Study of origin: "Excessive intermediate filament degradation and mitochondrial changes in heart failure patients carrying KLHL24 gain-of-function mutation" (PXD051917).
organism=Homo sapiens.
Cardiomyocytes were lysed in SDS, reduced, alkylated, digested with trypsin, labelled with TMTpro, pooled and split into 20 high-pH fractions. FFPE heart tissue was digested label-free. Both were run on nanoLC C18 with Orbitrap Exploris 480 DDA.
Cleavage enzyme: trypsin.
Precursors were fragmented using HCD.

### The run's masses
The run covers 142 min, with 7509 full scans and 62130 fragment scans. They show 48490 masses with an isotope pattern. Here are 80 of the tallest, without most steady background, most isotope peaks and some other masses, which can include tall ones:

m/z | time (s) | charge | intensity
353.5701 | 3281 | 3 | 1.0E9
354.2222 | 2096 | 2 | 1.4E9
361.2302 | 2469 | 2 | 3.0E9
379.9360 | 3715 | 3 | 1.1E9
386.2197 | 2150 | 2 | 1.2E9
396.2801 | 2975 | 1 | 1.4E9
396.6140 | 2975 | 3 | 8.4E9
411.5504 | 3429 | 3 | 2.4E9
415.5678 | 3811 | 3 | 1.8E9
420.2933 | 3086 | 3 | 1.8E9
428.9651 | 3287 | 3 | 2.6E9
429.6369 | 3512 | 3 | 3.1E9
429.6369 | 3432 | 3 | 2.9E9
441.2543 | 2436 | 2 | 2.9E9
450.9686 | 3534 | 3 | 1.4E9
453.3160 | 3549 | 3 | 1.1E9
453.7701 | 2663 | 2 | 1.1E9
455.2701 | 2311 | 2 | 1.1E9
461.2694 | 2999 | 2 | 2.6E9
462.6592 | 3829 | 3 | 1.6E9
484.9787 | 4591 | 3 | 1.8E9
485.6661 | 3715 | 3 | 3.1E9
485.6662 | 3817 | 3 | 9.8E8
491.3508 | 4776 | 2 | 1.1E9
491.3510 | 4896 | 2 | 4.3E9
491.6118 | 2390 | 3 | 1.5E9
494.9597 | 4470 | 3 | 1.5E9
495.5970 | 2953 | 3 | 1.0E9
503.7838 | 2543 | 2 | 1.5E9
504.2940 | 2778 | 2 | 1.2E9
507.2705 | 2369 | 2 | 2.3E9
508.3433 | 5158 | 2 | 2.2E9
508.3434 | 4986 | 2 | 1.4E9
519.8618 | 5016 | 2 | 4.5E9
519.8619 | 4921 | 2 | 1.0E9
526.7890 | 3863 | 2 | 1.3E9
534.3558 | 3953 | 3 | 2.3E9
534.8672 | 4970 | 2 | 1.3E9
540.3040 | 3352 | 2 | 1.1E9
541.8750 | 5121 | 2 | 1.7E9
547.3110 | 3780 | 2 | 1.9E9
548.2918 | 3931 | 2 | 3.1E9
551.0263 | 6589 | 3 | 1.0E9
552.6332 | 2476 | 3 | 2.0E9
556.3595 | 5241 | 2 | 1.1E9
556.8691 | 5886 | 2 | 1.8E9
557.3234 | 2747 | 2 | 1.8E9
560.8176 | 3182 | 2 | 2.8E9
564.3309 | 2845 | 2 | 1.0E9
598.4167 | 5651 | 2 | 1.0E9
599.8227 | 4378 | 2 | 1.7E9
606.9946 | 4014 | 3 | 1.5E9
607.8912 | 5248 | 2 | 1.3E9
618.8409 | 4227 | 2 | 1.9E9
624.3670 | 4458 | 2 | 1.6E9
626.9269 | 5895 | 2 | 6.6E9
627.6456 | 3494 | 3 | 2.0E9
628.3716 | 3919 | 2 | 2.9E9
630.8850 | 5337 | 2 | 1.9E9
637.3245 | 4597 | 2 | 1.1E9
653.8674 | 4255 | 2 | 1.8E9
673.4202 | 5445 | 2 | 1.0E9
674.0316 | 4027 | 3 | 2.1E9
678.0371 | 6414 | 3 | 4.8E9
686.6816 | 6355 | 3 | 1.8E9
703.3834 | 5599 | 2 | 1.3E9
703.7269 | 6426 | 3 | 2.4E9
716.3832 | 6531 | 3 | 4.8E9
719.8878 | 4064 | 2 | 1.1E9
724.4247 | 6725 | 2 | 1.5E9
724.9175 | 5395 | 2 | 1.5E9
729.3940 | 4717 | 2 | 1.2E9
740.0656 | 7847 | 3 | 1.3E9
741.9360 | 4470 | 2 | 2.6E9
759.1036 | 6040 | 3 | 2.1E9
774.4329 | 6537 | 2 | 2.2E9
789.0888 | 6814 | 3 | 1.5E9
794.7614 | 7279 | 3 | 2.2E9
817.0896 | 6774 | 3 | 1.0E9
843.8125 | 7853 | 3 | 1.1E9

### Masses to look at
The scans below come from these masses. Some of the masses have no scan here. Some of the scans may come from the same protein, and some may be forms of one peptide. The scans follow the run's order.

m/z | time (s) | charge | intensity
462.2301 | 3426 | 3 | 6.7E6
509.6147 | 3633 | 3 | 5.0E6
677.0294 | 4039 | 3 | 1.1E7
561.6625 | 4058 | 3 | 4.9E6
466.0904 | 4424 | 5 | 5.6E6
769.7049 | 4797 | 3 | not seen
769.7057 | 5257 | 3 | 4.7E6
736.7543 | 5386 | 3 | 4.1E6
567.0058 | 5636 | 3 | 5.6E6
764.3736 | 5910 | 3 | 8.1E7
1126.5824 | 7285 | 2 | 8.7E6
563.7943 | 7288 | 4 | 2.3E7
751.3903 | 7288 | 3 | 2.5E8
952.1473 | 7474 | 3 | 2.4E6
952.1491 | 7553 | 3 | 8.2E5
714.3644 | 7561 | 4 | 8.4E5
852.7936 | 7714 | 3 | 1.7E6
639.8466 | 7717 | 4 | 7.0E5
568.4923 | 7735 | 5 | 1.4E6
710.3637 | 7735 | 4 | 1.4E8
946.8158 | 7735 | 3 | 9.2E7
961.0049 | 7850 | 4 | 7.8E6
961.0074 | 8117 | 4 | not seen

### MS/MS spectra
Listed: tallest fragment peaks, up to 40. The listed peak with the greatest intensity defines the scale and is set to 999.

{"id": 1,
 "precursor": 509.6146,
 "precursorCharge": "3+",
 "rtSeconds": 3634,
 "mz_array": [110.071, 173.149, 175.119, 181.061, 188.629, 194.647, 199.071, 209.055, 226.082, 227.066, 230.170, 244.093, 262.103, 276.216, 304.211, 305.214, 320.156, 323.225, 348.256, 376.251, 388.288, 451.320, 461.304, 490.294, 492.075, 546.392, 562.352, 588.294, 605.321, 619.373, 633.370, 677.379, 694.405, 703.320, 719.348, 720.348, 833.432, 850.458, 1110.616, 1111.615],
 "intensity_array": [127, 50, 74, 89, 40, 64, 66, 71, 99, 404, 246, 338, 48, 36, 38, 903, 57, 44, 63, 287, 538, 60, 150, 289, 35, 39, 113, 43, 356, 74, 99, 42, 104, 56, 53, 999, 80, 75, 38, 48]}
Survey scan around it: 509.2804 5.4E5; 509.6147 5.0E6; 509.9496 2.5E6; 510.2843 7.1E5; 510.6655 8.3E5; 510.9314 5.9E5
Peak labels:
- 244.093: y2-18
- 262.103: y2
- 305.214: tag ion
- 348.256: a1
- 376.251: b1
- 490.294: b2
- 546.392: int LK[+304.2071]
- 562.352: int K[+304.2071]E
- 588.294: b3-17
- 605.321: b3
- 633.370: b6^2
- 677.379: y3-17
- 694.405: y3
- 703.320: b4-17
- 720.348: b4
- 833.432: b5
What it could be:
1. [+304.2071]-ANDDLK[+304.2071]EN, near certain, 99%
From: Myosin-7 (MYH7, P12883) (or a close relative)

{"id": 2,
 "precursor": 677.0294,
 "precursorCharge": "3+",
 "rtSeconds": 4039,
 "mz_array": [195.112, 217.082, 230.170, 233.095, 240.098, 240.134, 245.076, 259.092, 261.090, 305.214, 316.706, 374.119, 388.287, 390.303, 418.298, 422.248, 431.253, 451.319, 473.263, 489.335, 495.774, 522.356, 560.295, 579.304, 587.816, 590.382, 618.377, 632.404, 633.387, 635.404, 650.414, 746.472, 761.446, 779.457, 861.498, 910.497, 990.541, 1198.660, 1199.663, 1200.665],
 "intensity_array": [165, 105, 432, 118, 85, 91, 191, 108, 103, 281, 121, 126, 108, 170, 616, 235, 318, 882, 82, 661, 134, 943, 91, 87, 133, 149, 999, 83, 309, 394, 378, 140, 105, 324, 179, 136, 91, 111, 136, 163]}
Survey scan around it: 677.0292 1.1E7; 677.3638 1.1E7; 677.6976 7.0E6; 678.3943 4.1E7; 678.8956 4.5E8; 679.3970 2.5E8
Peak labels:
- 217.082: int DE-28
- 233.095: int EM-28
- 245.076: int DE
- 259.092: int EE
- 261.090: int EM
- 305.214: tag ion
- 374.119: int DEE
- 422.248: b5-18^2
- 431.253: b5^2
- 451.319: y1
- 495.774: b6^2
- 522.356: y2
- 560.295: b7^2
- 632.404: y3-18
- 633.387: y3-17
- 650.414: y3
- 746.472: b4
- 761.446: y4-18
- 779.457: y4
- 861.498: b5
- 910.497: y5
- 990.541: b6
What it could be:
1. LAEK[+304.2071]DEEMEQAK[+304.2071], near certain, 99%
From: Myosin-7 (MYH7, P12883) (or a close relative)

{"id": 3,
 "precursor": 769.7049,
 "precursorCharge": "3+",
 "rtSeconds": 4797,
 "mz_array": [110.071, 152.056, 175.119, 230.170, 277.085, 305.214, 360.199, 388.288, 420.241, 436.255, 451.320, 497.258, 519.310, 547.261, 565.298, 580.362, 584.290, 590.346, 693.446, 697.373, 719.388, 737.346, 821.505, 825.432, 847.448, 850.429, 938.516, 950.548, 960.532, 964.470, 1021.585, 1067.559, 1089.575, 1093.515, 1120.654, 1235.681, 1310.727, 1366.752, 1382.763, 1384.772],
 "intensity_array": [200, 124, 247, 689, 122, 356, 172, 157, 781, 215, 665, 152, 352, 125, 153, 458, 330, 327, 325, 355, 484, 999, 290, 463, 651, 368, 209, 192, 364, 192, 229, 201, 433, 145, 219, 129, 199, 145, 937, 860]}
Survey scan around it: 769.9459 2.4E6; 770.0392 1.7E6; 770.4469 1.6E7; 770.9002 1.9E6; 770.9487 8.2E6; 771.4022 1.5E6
Peak labels:
- 110.071: H immonium
- 175.119: y1
- 305.214: tag ion
- 360.199: y3
- 436.255: b1
- 497.258: y4
- 565.298: b2
- 584.290: y5
- 697.373: y6
- 737.346: b4
- 825.432: y7
- 850.429: b5
- 938.516: y8
- 964.470: b6
- 1067.559: y9
- 1093.515: b7
What it could be:
1. [+304.2071]-MEGDLNEM[+15.9949]EIQLSHANR, near certain, 99%
From: Myosin-7 (MYH7, P12883) (or a close relative)
Probable co-eluting peptide: [+304.2071]-DVAEQLEK[+304.2071] (2+, m/z 770.45): y1 451.320, b2 519.310, y2 580.362, b3 590.346, y3 693.446, b4 719.388, y4 821.505, b5 847.448, y5 950.548, b6 960.532, y6 1021.585, b7 1089.575, y7 1120.654

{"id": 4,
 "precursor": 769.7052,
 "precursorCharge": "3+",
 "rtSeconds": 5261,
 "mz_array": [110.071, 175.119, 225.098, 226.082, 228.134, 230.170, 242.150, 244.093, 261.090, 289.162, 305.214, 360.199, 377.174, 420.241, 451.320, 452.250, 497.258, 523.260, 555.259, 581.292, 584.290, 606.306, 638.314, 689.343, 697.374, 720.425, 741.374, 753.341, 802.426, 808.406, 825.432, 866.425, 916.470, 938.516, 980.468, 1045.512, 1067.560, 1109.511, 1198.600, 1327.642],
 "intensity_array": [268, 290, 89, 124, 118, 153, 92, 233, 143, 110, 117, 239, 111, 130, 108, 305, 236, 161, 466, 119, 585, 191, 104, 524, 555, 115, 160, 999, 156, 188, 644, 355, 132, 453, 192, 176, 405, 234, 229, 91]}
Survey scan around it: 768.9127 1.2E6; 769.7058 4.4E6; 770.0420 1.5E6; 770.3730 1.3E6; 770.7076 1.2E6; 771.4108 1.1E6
The same precursor as scan 3, but 8 min later. A modification may sit on another residue here, which would move the fragments between the two sites. The peaks in common include that scan's y1, y3, y4, y5, y6, y7, y8 and y9.
Peak labels:
- 110.071: H immonium
- 175.119: y1
- 225.098: int SH
- 226.082: int NE-18
- 228.134: int LN
- 242.150: int IQ
- 244.093: int NE
- 261.090: int EM
- 289.162: y2
- 305.214: tag ion
- 360.199: y3
- 452.250: b1
- 497.258: y4
- 581.292: b2
- 584.290: y5
- 638.314: b3
- 689.343: b4-64
- 697.374: y6
- 753.341: b4
- 802.426: b5-64
- 808.406: y7-17
- 825.432: y7
- 866.425: b5
- 916.470: b6-64
- 938.516: y8
- 980.468: b6
- 1045.512: b7-64
- 1067.560: y9
- 1109.511: b7
- 1198.600: y10
- 1327.642: y11
What it could be:
1. [+304.2071]-M[+15.9949]EGDLNEMEIQLSHANR, near certain, 99%
From: Myosin-7 (MYH7, P12883) (or a close relative)

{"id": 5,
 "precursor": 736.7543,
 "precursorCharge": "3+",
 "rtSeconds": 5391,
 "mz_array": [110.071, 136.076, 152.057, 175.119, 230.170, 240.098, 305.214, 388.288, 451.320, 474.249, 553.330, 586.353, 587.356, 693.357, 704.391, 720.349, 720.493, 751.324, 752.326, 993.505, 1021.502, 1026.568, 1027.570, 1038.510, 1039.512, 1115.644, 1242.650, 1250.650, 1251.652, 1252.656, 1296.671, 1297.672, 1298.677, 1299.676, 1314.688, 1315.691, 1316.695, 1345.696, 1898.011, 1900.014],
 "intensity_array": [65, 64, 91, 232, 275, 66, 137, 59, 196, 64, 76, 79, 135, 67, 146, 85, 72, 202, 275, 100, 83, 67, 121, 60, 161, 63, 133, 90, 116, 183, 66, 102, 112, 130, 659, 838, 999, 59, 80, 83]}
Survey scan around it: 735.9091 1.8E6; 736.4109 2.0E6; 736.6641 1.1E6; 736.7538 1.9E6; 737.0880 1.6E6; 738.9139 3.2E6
Peak labels:
- 175.119: y1
- 305.214: tag ion
- 587.356: y5
- 720.349: b4
What it could be:
1. [+304.2071]-ANDDLK[+304.2071]ENIAIVER, toss-up, 60%
From: Myosin-7 (MYH7, P12883) (or a close relative), if the peptide is right

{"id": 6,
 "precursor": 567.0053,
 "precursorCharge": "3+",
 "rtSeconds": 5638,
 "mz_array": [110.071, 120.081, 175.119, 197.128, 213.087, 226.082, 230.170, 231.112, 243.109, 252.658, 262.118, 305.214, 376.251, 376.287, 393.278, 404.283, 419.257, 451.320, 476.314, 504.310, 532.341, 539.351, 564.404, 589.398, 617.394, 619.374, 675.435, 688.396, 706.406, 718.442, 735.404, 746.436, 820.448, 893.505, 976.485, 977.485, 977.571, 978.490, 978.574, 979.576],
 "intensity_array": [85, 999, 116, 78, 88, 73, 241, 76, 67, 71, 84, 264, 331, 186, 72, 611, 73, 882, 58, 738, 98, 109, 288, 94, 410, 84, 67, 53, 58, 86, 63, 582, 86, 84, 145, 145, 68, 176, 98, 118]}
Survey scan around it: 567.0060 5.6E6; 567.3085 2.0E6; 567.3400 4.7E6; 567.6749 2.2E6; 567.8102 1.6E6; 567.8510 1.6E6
Peak labels:
- 120.081: F immonium
- 243.109: int NQ
- 262.118: int FN
- 305.214: tag ion
- 376.251: b1
- 451.320: y1
- 476.314: a2
- 504.310: b2
- 564.404: y2
- 589.398: a3
- 617.394: b3
- 675.435: y3-17
- 718.442: a4
- 746.436: b4
- 893.505: b5
What it could be:
1. [+304.2071]-AQLEFNQIK[+304.2071], near certain, 99%
From: Myosin-7 (MYH7, P12883) (or a close relative)

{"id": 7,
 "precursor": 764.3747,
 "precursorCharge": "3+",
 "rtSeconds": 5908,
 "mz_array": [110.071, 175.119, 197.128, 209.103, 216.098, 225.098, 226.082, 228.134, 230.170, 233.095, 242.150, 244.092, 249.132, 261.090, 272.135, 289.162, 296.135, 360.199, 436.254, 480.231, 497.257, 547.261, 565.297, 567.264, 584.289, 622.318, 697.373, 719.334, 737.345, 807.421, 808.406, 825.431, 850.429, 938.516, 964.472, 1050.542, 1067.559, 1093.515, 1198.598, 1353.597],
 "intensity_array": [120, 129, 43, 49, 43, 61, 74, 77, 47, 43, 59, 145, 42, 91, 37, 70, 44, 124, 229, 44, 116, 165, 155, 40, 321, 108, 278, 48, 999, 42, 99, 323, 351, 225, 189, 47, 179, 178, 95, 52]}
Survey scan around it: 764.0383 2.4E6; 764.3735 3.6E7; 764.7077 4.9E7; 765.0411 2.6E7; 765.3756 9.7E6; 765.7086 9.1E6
Relative to scan 3, the neutral mass is about 15.99 Da lighter. Recurring here: that scan's y1, y3, y4, y5, y6, y7, y8 and y9.
Peak labels:
- 110.071: H immonium
- 175.119: y1
- 209.103: int HA
- 216.098: int NE-28
- 225.098: int SH
- 226.082: int NE-18
- 228.134: int LN
- 233.095: int EM-28
- 242.150: int IQ
- 244.092: int NE
- 249.132: y4^2
- 261.090: int EM
- 272.135: y2-17
- 289.162: y2
- 296.135: int SHA
- 360.199: y3
- 436.254: b1
- 480.231: y4-17
- 497.257: y4
- 565.297: b2
- 567.264: y5-17
- 584.289: y5
- 622.318: b3
- 697.373: y6
- 719.334: b4-18
- 737.345: b4
- 807.421: y7-18
- 808.406: y7-17
- 825.431: y7
- 850.429: b5
- 938.516: y8
- 964.472: b6
- 1067.559: y9
- 1093.515: b7
- 1198.598: y10
- 1353.597: b9
What it could be:
1. [+304.2071]-MEGDLNEMEIQLSHANR, near certain, 99%
From: Myosin-7 (MYH7, P12883) (or a close relative)

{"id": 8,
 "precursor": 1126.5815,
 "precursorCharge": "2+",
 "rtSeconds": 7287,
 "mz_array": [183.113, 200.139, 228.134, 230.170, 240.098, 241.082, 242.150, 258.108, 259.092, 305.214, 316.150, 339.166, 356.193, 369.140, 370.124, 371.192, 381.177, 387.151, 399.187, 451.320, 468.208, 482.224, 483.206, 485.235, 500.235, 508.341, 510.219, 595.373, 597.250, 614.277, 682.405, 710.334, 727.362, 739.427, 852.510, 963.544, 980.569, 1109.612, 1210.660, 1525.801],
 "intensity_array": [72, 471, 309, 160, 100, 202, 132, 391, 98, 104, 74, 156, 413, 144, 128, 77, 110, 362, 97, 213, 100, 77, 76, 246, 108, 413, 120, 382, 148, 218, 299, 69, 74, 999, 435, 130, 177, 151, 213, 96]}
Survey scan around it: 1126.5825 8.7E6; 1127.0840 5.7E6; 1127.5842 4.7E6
Peak labels:
- 200.139: a2
- 228.134: b2
- 240.098: int QE-18
- 241.082: int EE-18
- 242.150: int LQ
- 258.108: int QE
- 259.092: int EE
- 305.214: tag ion
- 316.150: int ISD
- 339.166: b3-17
- 356.193: b3
- 369.140: int QEE-18
- 371.192: int LQE
- 387.151: int QEE
- 451.320: y1
- 468.208: b4-17
- 485.235: b4
- 500.235: int LQEE
- 508.341: y2
- 595.373: y3
- 597.250: b5-17
- 614.277: b5
- 682.405: y4
- 710.334: b6-17
- 727.362: b6
- 739.427: y5
- 852.510: y6
- 963.544: y7-17
- 980.569: y7
- 1109.612: y8
- 1210.660: y9
- 1525.801: y12
What it could be:
1. NLQEEISDLTEQLGSSGK[+304.2071], near certain, 99%
From: Myosin-7 (MYH7, P12883)

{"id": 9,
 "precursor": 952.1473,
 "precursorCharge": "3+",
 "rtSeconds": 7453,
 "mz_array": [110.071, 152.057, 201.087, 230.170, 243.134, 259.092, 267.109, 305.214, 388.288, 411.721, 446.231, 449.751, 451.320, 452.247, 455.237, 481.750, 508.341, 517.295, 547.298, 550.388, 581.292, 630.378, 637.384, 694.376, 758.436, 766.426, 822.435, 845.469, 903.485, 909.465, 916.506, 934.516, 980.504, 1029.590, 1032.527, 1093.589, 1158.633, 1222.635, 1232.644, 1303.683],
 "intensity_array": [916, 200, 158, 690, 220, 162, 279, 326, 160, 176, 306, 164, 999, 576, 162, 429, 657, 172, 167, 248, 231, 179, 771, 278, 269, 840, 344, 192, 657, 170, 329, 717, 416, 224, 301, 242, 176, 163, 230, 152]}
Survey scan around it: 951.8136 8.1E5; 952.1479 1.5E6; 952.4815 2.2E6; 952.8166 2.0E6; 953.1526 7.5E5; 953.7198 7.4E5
Peak labels:
- 110.071: H immonium
- 201.087: int EA
- 243.134: int EL
- 259.092: int EE
- 267.109: int EH
- 305.214: tag ion
- 451.320: y1
- 452.247: b1
- 508.341: y2
- 517.295: b2-64
- 581.292: b2
- 630.378: b3-64
- 637.384: y3
- 694.376: b3
- 758.436: b4-64
- 766.426: y4
- 822.435: b4
- 845.469: b5-64
- 903.485: y5
- 909.465: b5
- 916.506: b6-64
- 980.504: b6
- 1029.590: b7-64
- 1032.527: y6
- 1093.589: b7
- 1158.633: b8-64
- 1222.635: b8
- 1232.644: y8
- 1303.683: y9
What it could be:
1. [+304.2071]-M[+15.9949]ELQSALEEAEASLEHEEGK[+304.2071], near certain, 99%
From: Myosin-7 (MYH7, P12883)

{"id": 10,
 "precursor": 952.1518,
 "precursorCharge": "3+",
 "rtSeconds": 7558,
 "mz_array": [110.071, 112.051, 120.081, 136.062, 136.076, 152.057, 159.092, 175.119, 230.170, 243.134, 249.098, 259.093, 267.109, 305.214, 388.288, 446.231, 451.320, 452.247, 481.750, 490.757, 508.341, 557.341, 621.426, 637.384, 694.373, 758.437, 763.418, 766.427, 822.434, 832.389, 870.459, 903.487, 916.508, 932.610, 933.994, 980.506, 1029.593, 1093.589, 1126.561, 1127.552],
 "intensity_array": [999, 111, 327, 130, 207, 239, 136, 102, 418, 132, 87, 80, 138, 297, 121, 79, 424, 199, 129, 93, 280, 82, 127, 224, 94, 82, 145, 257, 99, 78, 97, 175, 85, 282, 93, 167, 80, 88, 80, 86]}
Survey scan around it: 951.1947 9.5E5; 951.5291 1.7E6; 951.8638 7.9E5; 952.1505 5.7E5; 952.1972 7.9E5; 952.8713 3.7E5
The same precursor as scan 9, but 2 min later. The peaks in common include that scan's b4, b6, b7, y1, y2, y3, y4 and y5.
Peak labels:
- 110.071: H immonium
- 243.134: int EL
- 249.098: int EH-18
- 259.093: int EE
- 267.109: int EH
- 305.214: tag ion
- 451.320: y1
- 452.247: b1
- 508.341: y2
- 637.384: y3
- 694.373: b3
- 758.437: b4-64
- 766.427: y4
- 822.434: b4
- 903.487: y5
- 916.508: b6-64
- 980.506: b6
- 1029.593: b7-64
- 1093.589: b7
What it could be:
1. [+304.2071]-M[+15.9949]ELQSALEEAEASLEHEEGK[+304.2071], near certain, 99%
From: Myosin-7 (MYH7, P12883)

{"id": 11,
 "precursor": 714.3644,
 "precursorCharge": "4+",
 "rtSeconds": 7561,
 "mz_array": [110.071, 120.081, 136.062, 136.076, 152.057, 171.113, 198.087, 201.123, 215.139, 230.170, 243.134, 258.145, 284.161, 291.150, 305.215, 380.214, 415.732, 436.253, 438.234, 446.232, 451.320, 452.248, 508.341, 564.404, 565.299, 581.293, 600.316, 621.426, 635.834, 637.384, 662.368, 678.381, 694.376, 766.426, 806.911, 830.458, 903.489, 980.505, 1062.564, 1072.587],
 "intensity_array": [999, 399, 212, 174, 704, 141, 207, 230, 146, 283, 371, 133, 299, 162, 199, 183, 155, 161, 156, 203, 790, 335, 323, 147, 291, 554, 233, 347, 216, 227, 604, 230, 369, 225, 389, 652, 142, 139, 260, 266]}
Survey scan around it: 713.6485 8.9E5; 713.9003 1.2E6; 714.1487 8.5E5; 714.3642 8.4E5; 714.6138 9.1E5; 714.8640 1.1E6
Same neutral mass as scan 10, in a different charge state and at about the same time. The peaks in common include that scan's b1, b3, b6, y1, y2, y3, y4 and y5.
Peak labels:
- 110.071: H immonium
- 305.215: tag ion
- 451.320: y1
- 452.248: b1
- 508.341: y2
- 581.293: b2
- 637.384: y3
- 694.376: b3
- 766.426: y4
- 903.489: y5
- 980.505: b6
What it could be:
1. [+304.2071]-M[+15.9949]ELQSALEEAEASLEHEEGK[+304.2071], very likely, 90%
From: Myosin-7 (MYH7, P12883)

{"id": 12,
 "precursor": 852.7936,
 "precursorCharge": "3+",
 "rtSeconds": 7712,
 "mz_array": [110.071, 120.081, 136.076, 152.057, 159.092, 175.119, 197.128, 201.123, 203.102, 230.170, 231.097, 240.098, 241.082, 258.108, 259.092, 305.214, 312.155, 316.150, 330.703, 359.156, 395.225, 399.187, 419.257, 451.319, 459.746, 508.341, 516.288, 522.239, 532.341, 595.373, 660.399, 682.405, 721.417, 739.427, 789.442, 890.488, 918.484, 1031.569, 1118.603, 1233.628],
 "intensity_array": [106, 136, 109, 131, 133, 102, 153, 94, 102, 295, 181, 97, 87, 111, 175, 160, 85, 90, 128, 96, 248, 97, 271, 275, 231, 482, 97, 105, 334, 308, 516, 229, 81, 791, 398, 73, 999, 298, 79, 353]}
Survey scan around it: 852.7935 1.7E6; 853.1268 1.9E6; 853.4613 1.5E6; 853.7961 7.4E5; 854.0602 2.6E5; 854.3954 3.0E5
Relative to scan 8, this peptide measures about 304.21 Da heavier. Shared peaks include that scan's y1, y2, y3, y4 and y5. Shifted by that mass: scan 8's b2 to 532.341, b3 to 660.399, b4 to 789.442, b5 to 918.484, b6 to 1031.569.
Peak labels:
- 201.123: int IS
- 203.102: int TE-28
- 231.097: int TE
- 240.098: int QE-18
- 241.082: int EE-18
- 258.108: int QE
- 259.092: int EE
- 305.214: tag ion
- 316.150: int ISD
- 359.156: int TEQ
- 419.257: b1
- 451.319: y1
- 508.341: y2
- 532.341: b2
- 595.373: y3
- 660.399: b3
- 682.405: y4
- 721.417: y5-18
- 739.427: y5
- 789.442: b4
- 890.488: a5
- 918.484: b5
- 1031.569: b6
- 1118.603: b7
- 1233.628: b8
What it could be:
1. [+304.2071]-NLQEEISDLTEQLGSSGK[+304.2071], near certain, 99%
From: Myosin-7 (MYH7, P12883)

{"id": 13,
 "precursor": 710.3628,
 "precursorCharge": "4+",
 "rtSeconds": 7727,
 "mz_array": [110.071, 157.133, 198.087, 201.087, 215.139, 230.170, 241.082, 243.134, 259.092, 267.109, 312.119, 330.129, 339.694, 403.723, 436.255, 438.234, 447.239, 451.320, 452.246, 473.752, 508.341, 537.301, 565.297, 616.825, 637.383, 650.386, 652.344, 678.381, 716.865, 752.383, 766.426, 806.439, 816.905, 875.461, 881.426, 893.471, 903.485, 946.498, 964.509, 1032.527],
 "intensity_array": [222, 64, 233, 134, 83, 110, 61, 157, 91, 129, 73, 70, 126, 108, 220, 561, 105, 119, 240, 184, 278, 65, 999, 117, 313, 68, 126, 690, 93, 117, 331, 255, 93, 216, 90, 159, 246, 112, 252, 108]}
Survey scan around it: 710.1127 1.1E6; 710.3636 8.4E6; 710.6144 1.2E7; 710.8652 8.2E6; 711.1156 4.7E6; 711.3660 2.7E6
Against scan 9, the neutral mass is about 16.00 Da lighter. Shared peaks include scan 9's y1, y2, y3, y4, y5 and y6. Shifted by that mass: scan 9's b1 to 436.255, b2 to 565.297, b3 to 678.381, b4 to 806.439, b5 to 893.471.
Peak labels:
- 110.071: H immonium
- 201.087: int EA
- 215.139: int EL-28
- 241.082: int EE-18
- 243.134: int EL
- 259.092: int EE
- 267.109: int EH
- 312.119: int EEA-18
- 330.129: int EEA
- 436.255: b1
- 451.320: y1
- 452.246: y5^2
- 508.341: y2
- 537.301: a2
- 565.297: b2
- 616.825: y8^2
- 637.383: y3
- 650.386: a3
- 652.344: y9^2
- 678.381: b3
- 716.865: y10^2
- 752.383: y11^2
- 766.426: y4
- 806.439: b4
- 816.905: y12^2
- 875.461: b5-18
- 881.426: y13^2
- 893.471: b5
- 903.485: y5
- 946.498: b6-18
- 964.509: b6
- 1032.527: y6
What it could be:
1. [+304.2071]-MELQSALEEAEASLEHEEGK[+304.2071], near certain, 99%
From: Myosin-7 (MYH7, P12883)

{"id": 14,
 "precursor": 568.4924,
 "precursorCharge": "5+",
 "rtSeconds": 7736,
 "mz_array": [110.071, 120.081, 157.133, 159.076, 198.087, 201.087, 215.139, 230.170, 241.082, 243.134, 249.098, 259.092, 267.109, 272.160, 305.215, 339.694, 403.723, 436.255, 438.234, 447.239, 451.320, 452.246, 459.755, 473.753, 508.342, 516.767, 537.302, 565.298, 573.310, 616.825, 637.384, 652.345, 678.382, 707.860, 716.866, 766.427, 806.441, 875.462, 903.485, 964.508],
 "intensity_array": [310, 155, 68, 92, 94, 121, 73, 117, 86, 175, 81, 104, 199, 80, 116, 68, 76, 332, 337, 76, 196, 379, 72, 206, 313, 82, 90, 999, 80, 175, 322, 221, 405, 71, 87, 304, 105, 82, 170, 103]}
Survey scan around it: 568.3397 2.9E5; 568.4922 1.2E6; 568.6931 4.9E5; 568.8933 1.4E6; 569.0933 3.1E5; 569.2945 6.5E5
The same neutral mass as scan 13, in a different charge state and at about the same time. Shared peaks include scan 13's y2, y3, y4, y5, y5^2, y8^2, y9^2 and y10^2.
Peak labels:
- 110.071: H immonium
- 159.076: int SA
- 201.087: int EA
- 215.139: int EL-28
- 241.082: int EE-18
- 243.134: int EL
- 249.098: int EH-18
- 259.092: int EE
- 267.109: int EH
- 272.160: int SAL
- 305.215: tag ion
- 436.255: b1
- 451.320: y1
- 452.246: y5^2
- 508.342: y2
- 516.767: y6^2
- 537.302: a2
- 565.298: b2
- 573.310: y7^2
- 616.825: y8^2
- 637.384: y3
- 652.345: y9^2
- 678.382: b3
- 707.860: y10-18^2
- 716.866: y10^2
- 766.427: y4
- 806.441: b4
- 875.462: b5-18
- 903.485: y5
- 964.508: b6
What it could be:
1. [+304.2071]-MELQSALEEAEASLEHEEGK[+304.2071], near certain, 99%
From: Myosin-7 (MYH7, P12883)

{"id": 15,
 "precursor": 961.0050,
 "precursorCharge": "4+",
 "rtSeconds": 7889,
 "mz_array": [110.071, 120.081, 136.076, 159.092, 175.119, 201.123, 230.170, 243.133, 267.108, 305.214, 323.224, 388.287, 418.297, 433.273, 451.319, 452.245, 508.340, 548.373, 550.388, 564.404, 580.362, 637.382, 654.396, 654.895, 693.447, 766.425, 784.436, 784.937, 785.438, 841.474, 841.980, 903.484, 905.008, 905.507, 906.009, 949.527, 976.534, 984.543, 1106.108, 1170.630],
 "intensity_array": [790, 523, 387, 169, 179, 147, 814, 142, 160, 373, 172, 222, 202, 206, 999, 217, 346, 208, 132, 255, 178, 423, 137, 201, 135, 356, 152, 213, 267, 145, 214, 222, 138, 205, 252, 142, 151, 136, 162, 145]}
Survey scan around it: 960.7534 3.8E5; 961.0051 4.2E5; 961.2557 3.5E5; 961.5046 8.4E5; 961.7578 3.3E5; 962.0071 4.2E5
Compared with scan 14, the neutral mass is about 1002.57 Da heavier. The peaks in common include scan 14's y1, y2, y3, y4, y5 and y5^2.
Peak labels:
- 110.071: H immonium
- 305.214: tag ion
- 433.273: b1
- 451.319: y1
- 452.245: y5^2
- 508.340: y2
- 637.382: y3
- 654.396: b6^2
- 654.895: b6^2 iso1
- 766.425: y4
- 784.436: b8^2
- 784.937: b8^2 iso1
- 785.438: b8^2 iso2
- 903.484: y5
- 905.008: b10^2
- 905.507: b10^2 iso1
- 906.009: b10^2 iso2
What it could be:
1. [+304.2071]-QLEAEK[+304.2071]MELQSALEEAEASLEHEEGK[+304.2071], very likely, 90%
From: Myosin-7 (MYH7, P12883)

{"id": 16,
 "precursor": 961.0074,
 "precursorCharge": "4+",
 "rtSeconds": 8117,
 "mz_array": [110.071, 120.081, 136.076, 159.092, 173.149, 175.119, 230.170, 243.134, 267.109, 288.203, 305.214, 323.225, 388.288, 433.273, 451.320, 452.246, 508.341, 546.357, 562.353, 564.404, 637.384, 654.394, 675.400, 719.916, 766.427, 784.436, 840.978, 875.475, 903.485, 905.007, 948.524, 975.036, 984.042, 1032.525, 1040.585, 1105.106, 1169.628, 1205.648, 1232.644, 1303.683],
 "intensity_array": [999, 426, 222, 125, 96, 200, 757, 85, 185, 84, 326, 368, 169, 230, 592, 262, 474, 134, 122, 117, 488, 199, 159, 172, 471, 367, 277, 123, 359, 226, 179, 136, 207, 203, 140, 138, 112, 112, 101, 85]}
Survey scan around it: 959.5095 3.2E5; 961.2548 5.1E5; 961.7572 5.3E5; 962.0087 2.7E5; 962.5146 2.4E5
The same precursor as scan 15, but 4 min later. Recurring here: scan 15's b8^2, b10^2, y1, y2, y3, y4, y5 and y5^2.
Peak labels:
- 110.071: H immonium
- 243.134: int LE
- 267.109: int EH
- 305.214: tag ion
- 433.273: b1
- 451.320: y1
- 452.246: y5^2
- 508.341: y2
- 546.357: b2
- 562.353: int EK[+304.2071]
- 637.384: y3
- 654.394: b6^2
- 675.400: b3
- 719.916: b7^2
- 766.427: y4
- 784.436: b8^2
- 840.978: b9^2
- 875.475: b5
- 903.485: y5
- 905.007: b10^2
- 948.524: b11^2
- 975.036: b12-18^2
- 984.042: b12^2
- 1032.525: y6
- 1040.585: b13^2
- 1105.106: b14^2
- 1169.628: b15^2
- 1232.644: y8
- 1303.683: y9
What it could be:
1. [+304.2071]-QLEAEK[+304.2071]MELQSALEEAEASLEHEEGK[+304.2071], near certain, 99%
From: Myosin-7 (MYH7, P12883)

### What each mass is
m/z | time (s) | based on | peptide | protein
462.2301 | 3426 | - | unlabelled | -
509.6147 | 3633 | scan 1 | [+304.2071]-ANDDLK[+304.2071]EN | MYH7 (or a close relative)
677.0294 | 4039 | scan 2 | LAEK[+304.2071]DEEMEQAK[+304.2071] | MYH7 (or a close relative)
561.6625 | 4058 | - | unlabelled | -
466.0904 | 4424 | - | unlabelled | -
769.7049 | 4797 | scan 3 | [+304.2071]-MEGDLNEM[+15.9949]EIQLSHANR | MYH7 (or a close relative)
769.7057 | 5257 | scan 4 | [+304.2071]-M[+15.9949]EGDLNEMEIQLSHANR | MYH7 (or a close relative)
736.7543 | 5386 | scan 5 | [+304.2071]-ANDDLK[+304.2071]ENIAIVER (uncertain) | MYH7 (or a close relative), if the peptide is right
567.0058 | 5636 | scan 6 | [+304.2071]-AQLEFNQIK[+304.2071] | MYH7 (or a close relative)
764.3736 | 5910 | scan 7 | [+304.2071]-MEGDLNEMEIQLSHANR | MYH7 (or a close relative)
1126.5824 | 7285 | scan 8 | NLQEEISDLTEQLGSSGK[+304.2071] | MYH7
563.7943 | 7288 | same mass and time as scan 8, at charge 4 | NLQEEISDLTEQLGSSGK[+304.2071] | MYH7
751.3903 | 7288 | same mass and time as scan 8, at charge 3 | NLQEEISDLTEQLGSSGK[+304.2071] | MYH7
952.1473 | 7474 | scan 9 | [+304.2071]-M[+15.9949]ELQSALEEAEASLEHEEGK[+304.2071] | MYH7
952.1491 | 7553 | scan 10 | [+304.2071]-M[+15.9949]ELQSALEEAEASLEHEEGK[+304.2071] | MYH7
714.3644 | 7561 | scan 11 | [+304.2071]-M[+15.9949]ELQSALEEAEASLEHEEGK[+304.2071] | MYH7
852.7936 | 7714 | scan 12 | [+304.2071]-NLQEEISDLTEQLGSSGK[+304.2071] | MYH7
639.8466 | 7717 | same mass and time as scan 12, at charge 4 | [+304.2071]-NLQEEISDLTEQLGSSGK[+304.2071] | MYH7
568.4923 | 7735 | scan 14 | [+304.2071]-MELQSALEEAEASLEHEEGK[+304.2071] | MYH7
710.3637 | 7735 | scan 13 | [+304.2071]-MELQSALEEAEASLEHEEGK[+304.2071] | MYH7
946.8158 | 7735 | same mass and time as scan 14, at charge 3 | [+304.2071]-MELQSALEEAEASLEHEEGK[+304.2071] | MYH7
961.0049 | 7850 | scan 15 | [+304.2071]-QLEAEK[+304.2071]MELQSALEEAEASLEHEEGK[+304.2071] | MYH7
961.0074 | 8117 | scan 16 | [+304.2071]-QLEAEK[+304.2071]MELQSALEEAEASLEHEEGK[+304.2071] | MYH7

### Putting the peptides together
- Scans 1, 2, 3, 4, 6, 7, 8, 9, 10, 11, 12, 13, 14, 15 and 16: 7 peptides of Myosin-7 (MYH7, P12883). These scans cover residues 1504-1521, 1532-1557, 1561-1569, 1576-1587, 1618-1634 and 1663-1670 of its 1935 residues. 4 of the peptides could also come from a close relative. Scan 5 may belong here too.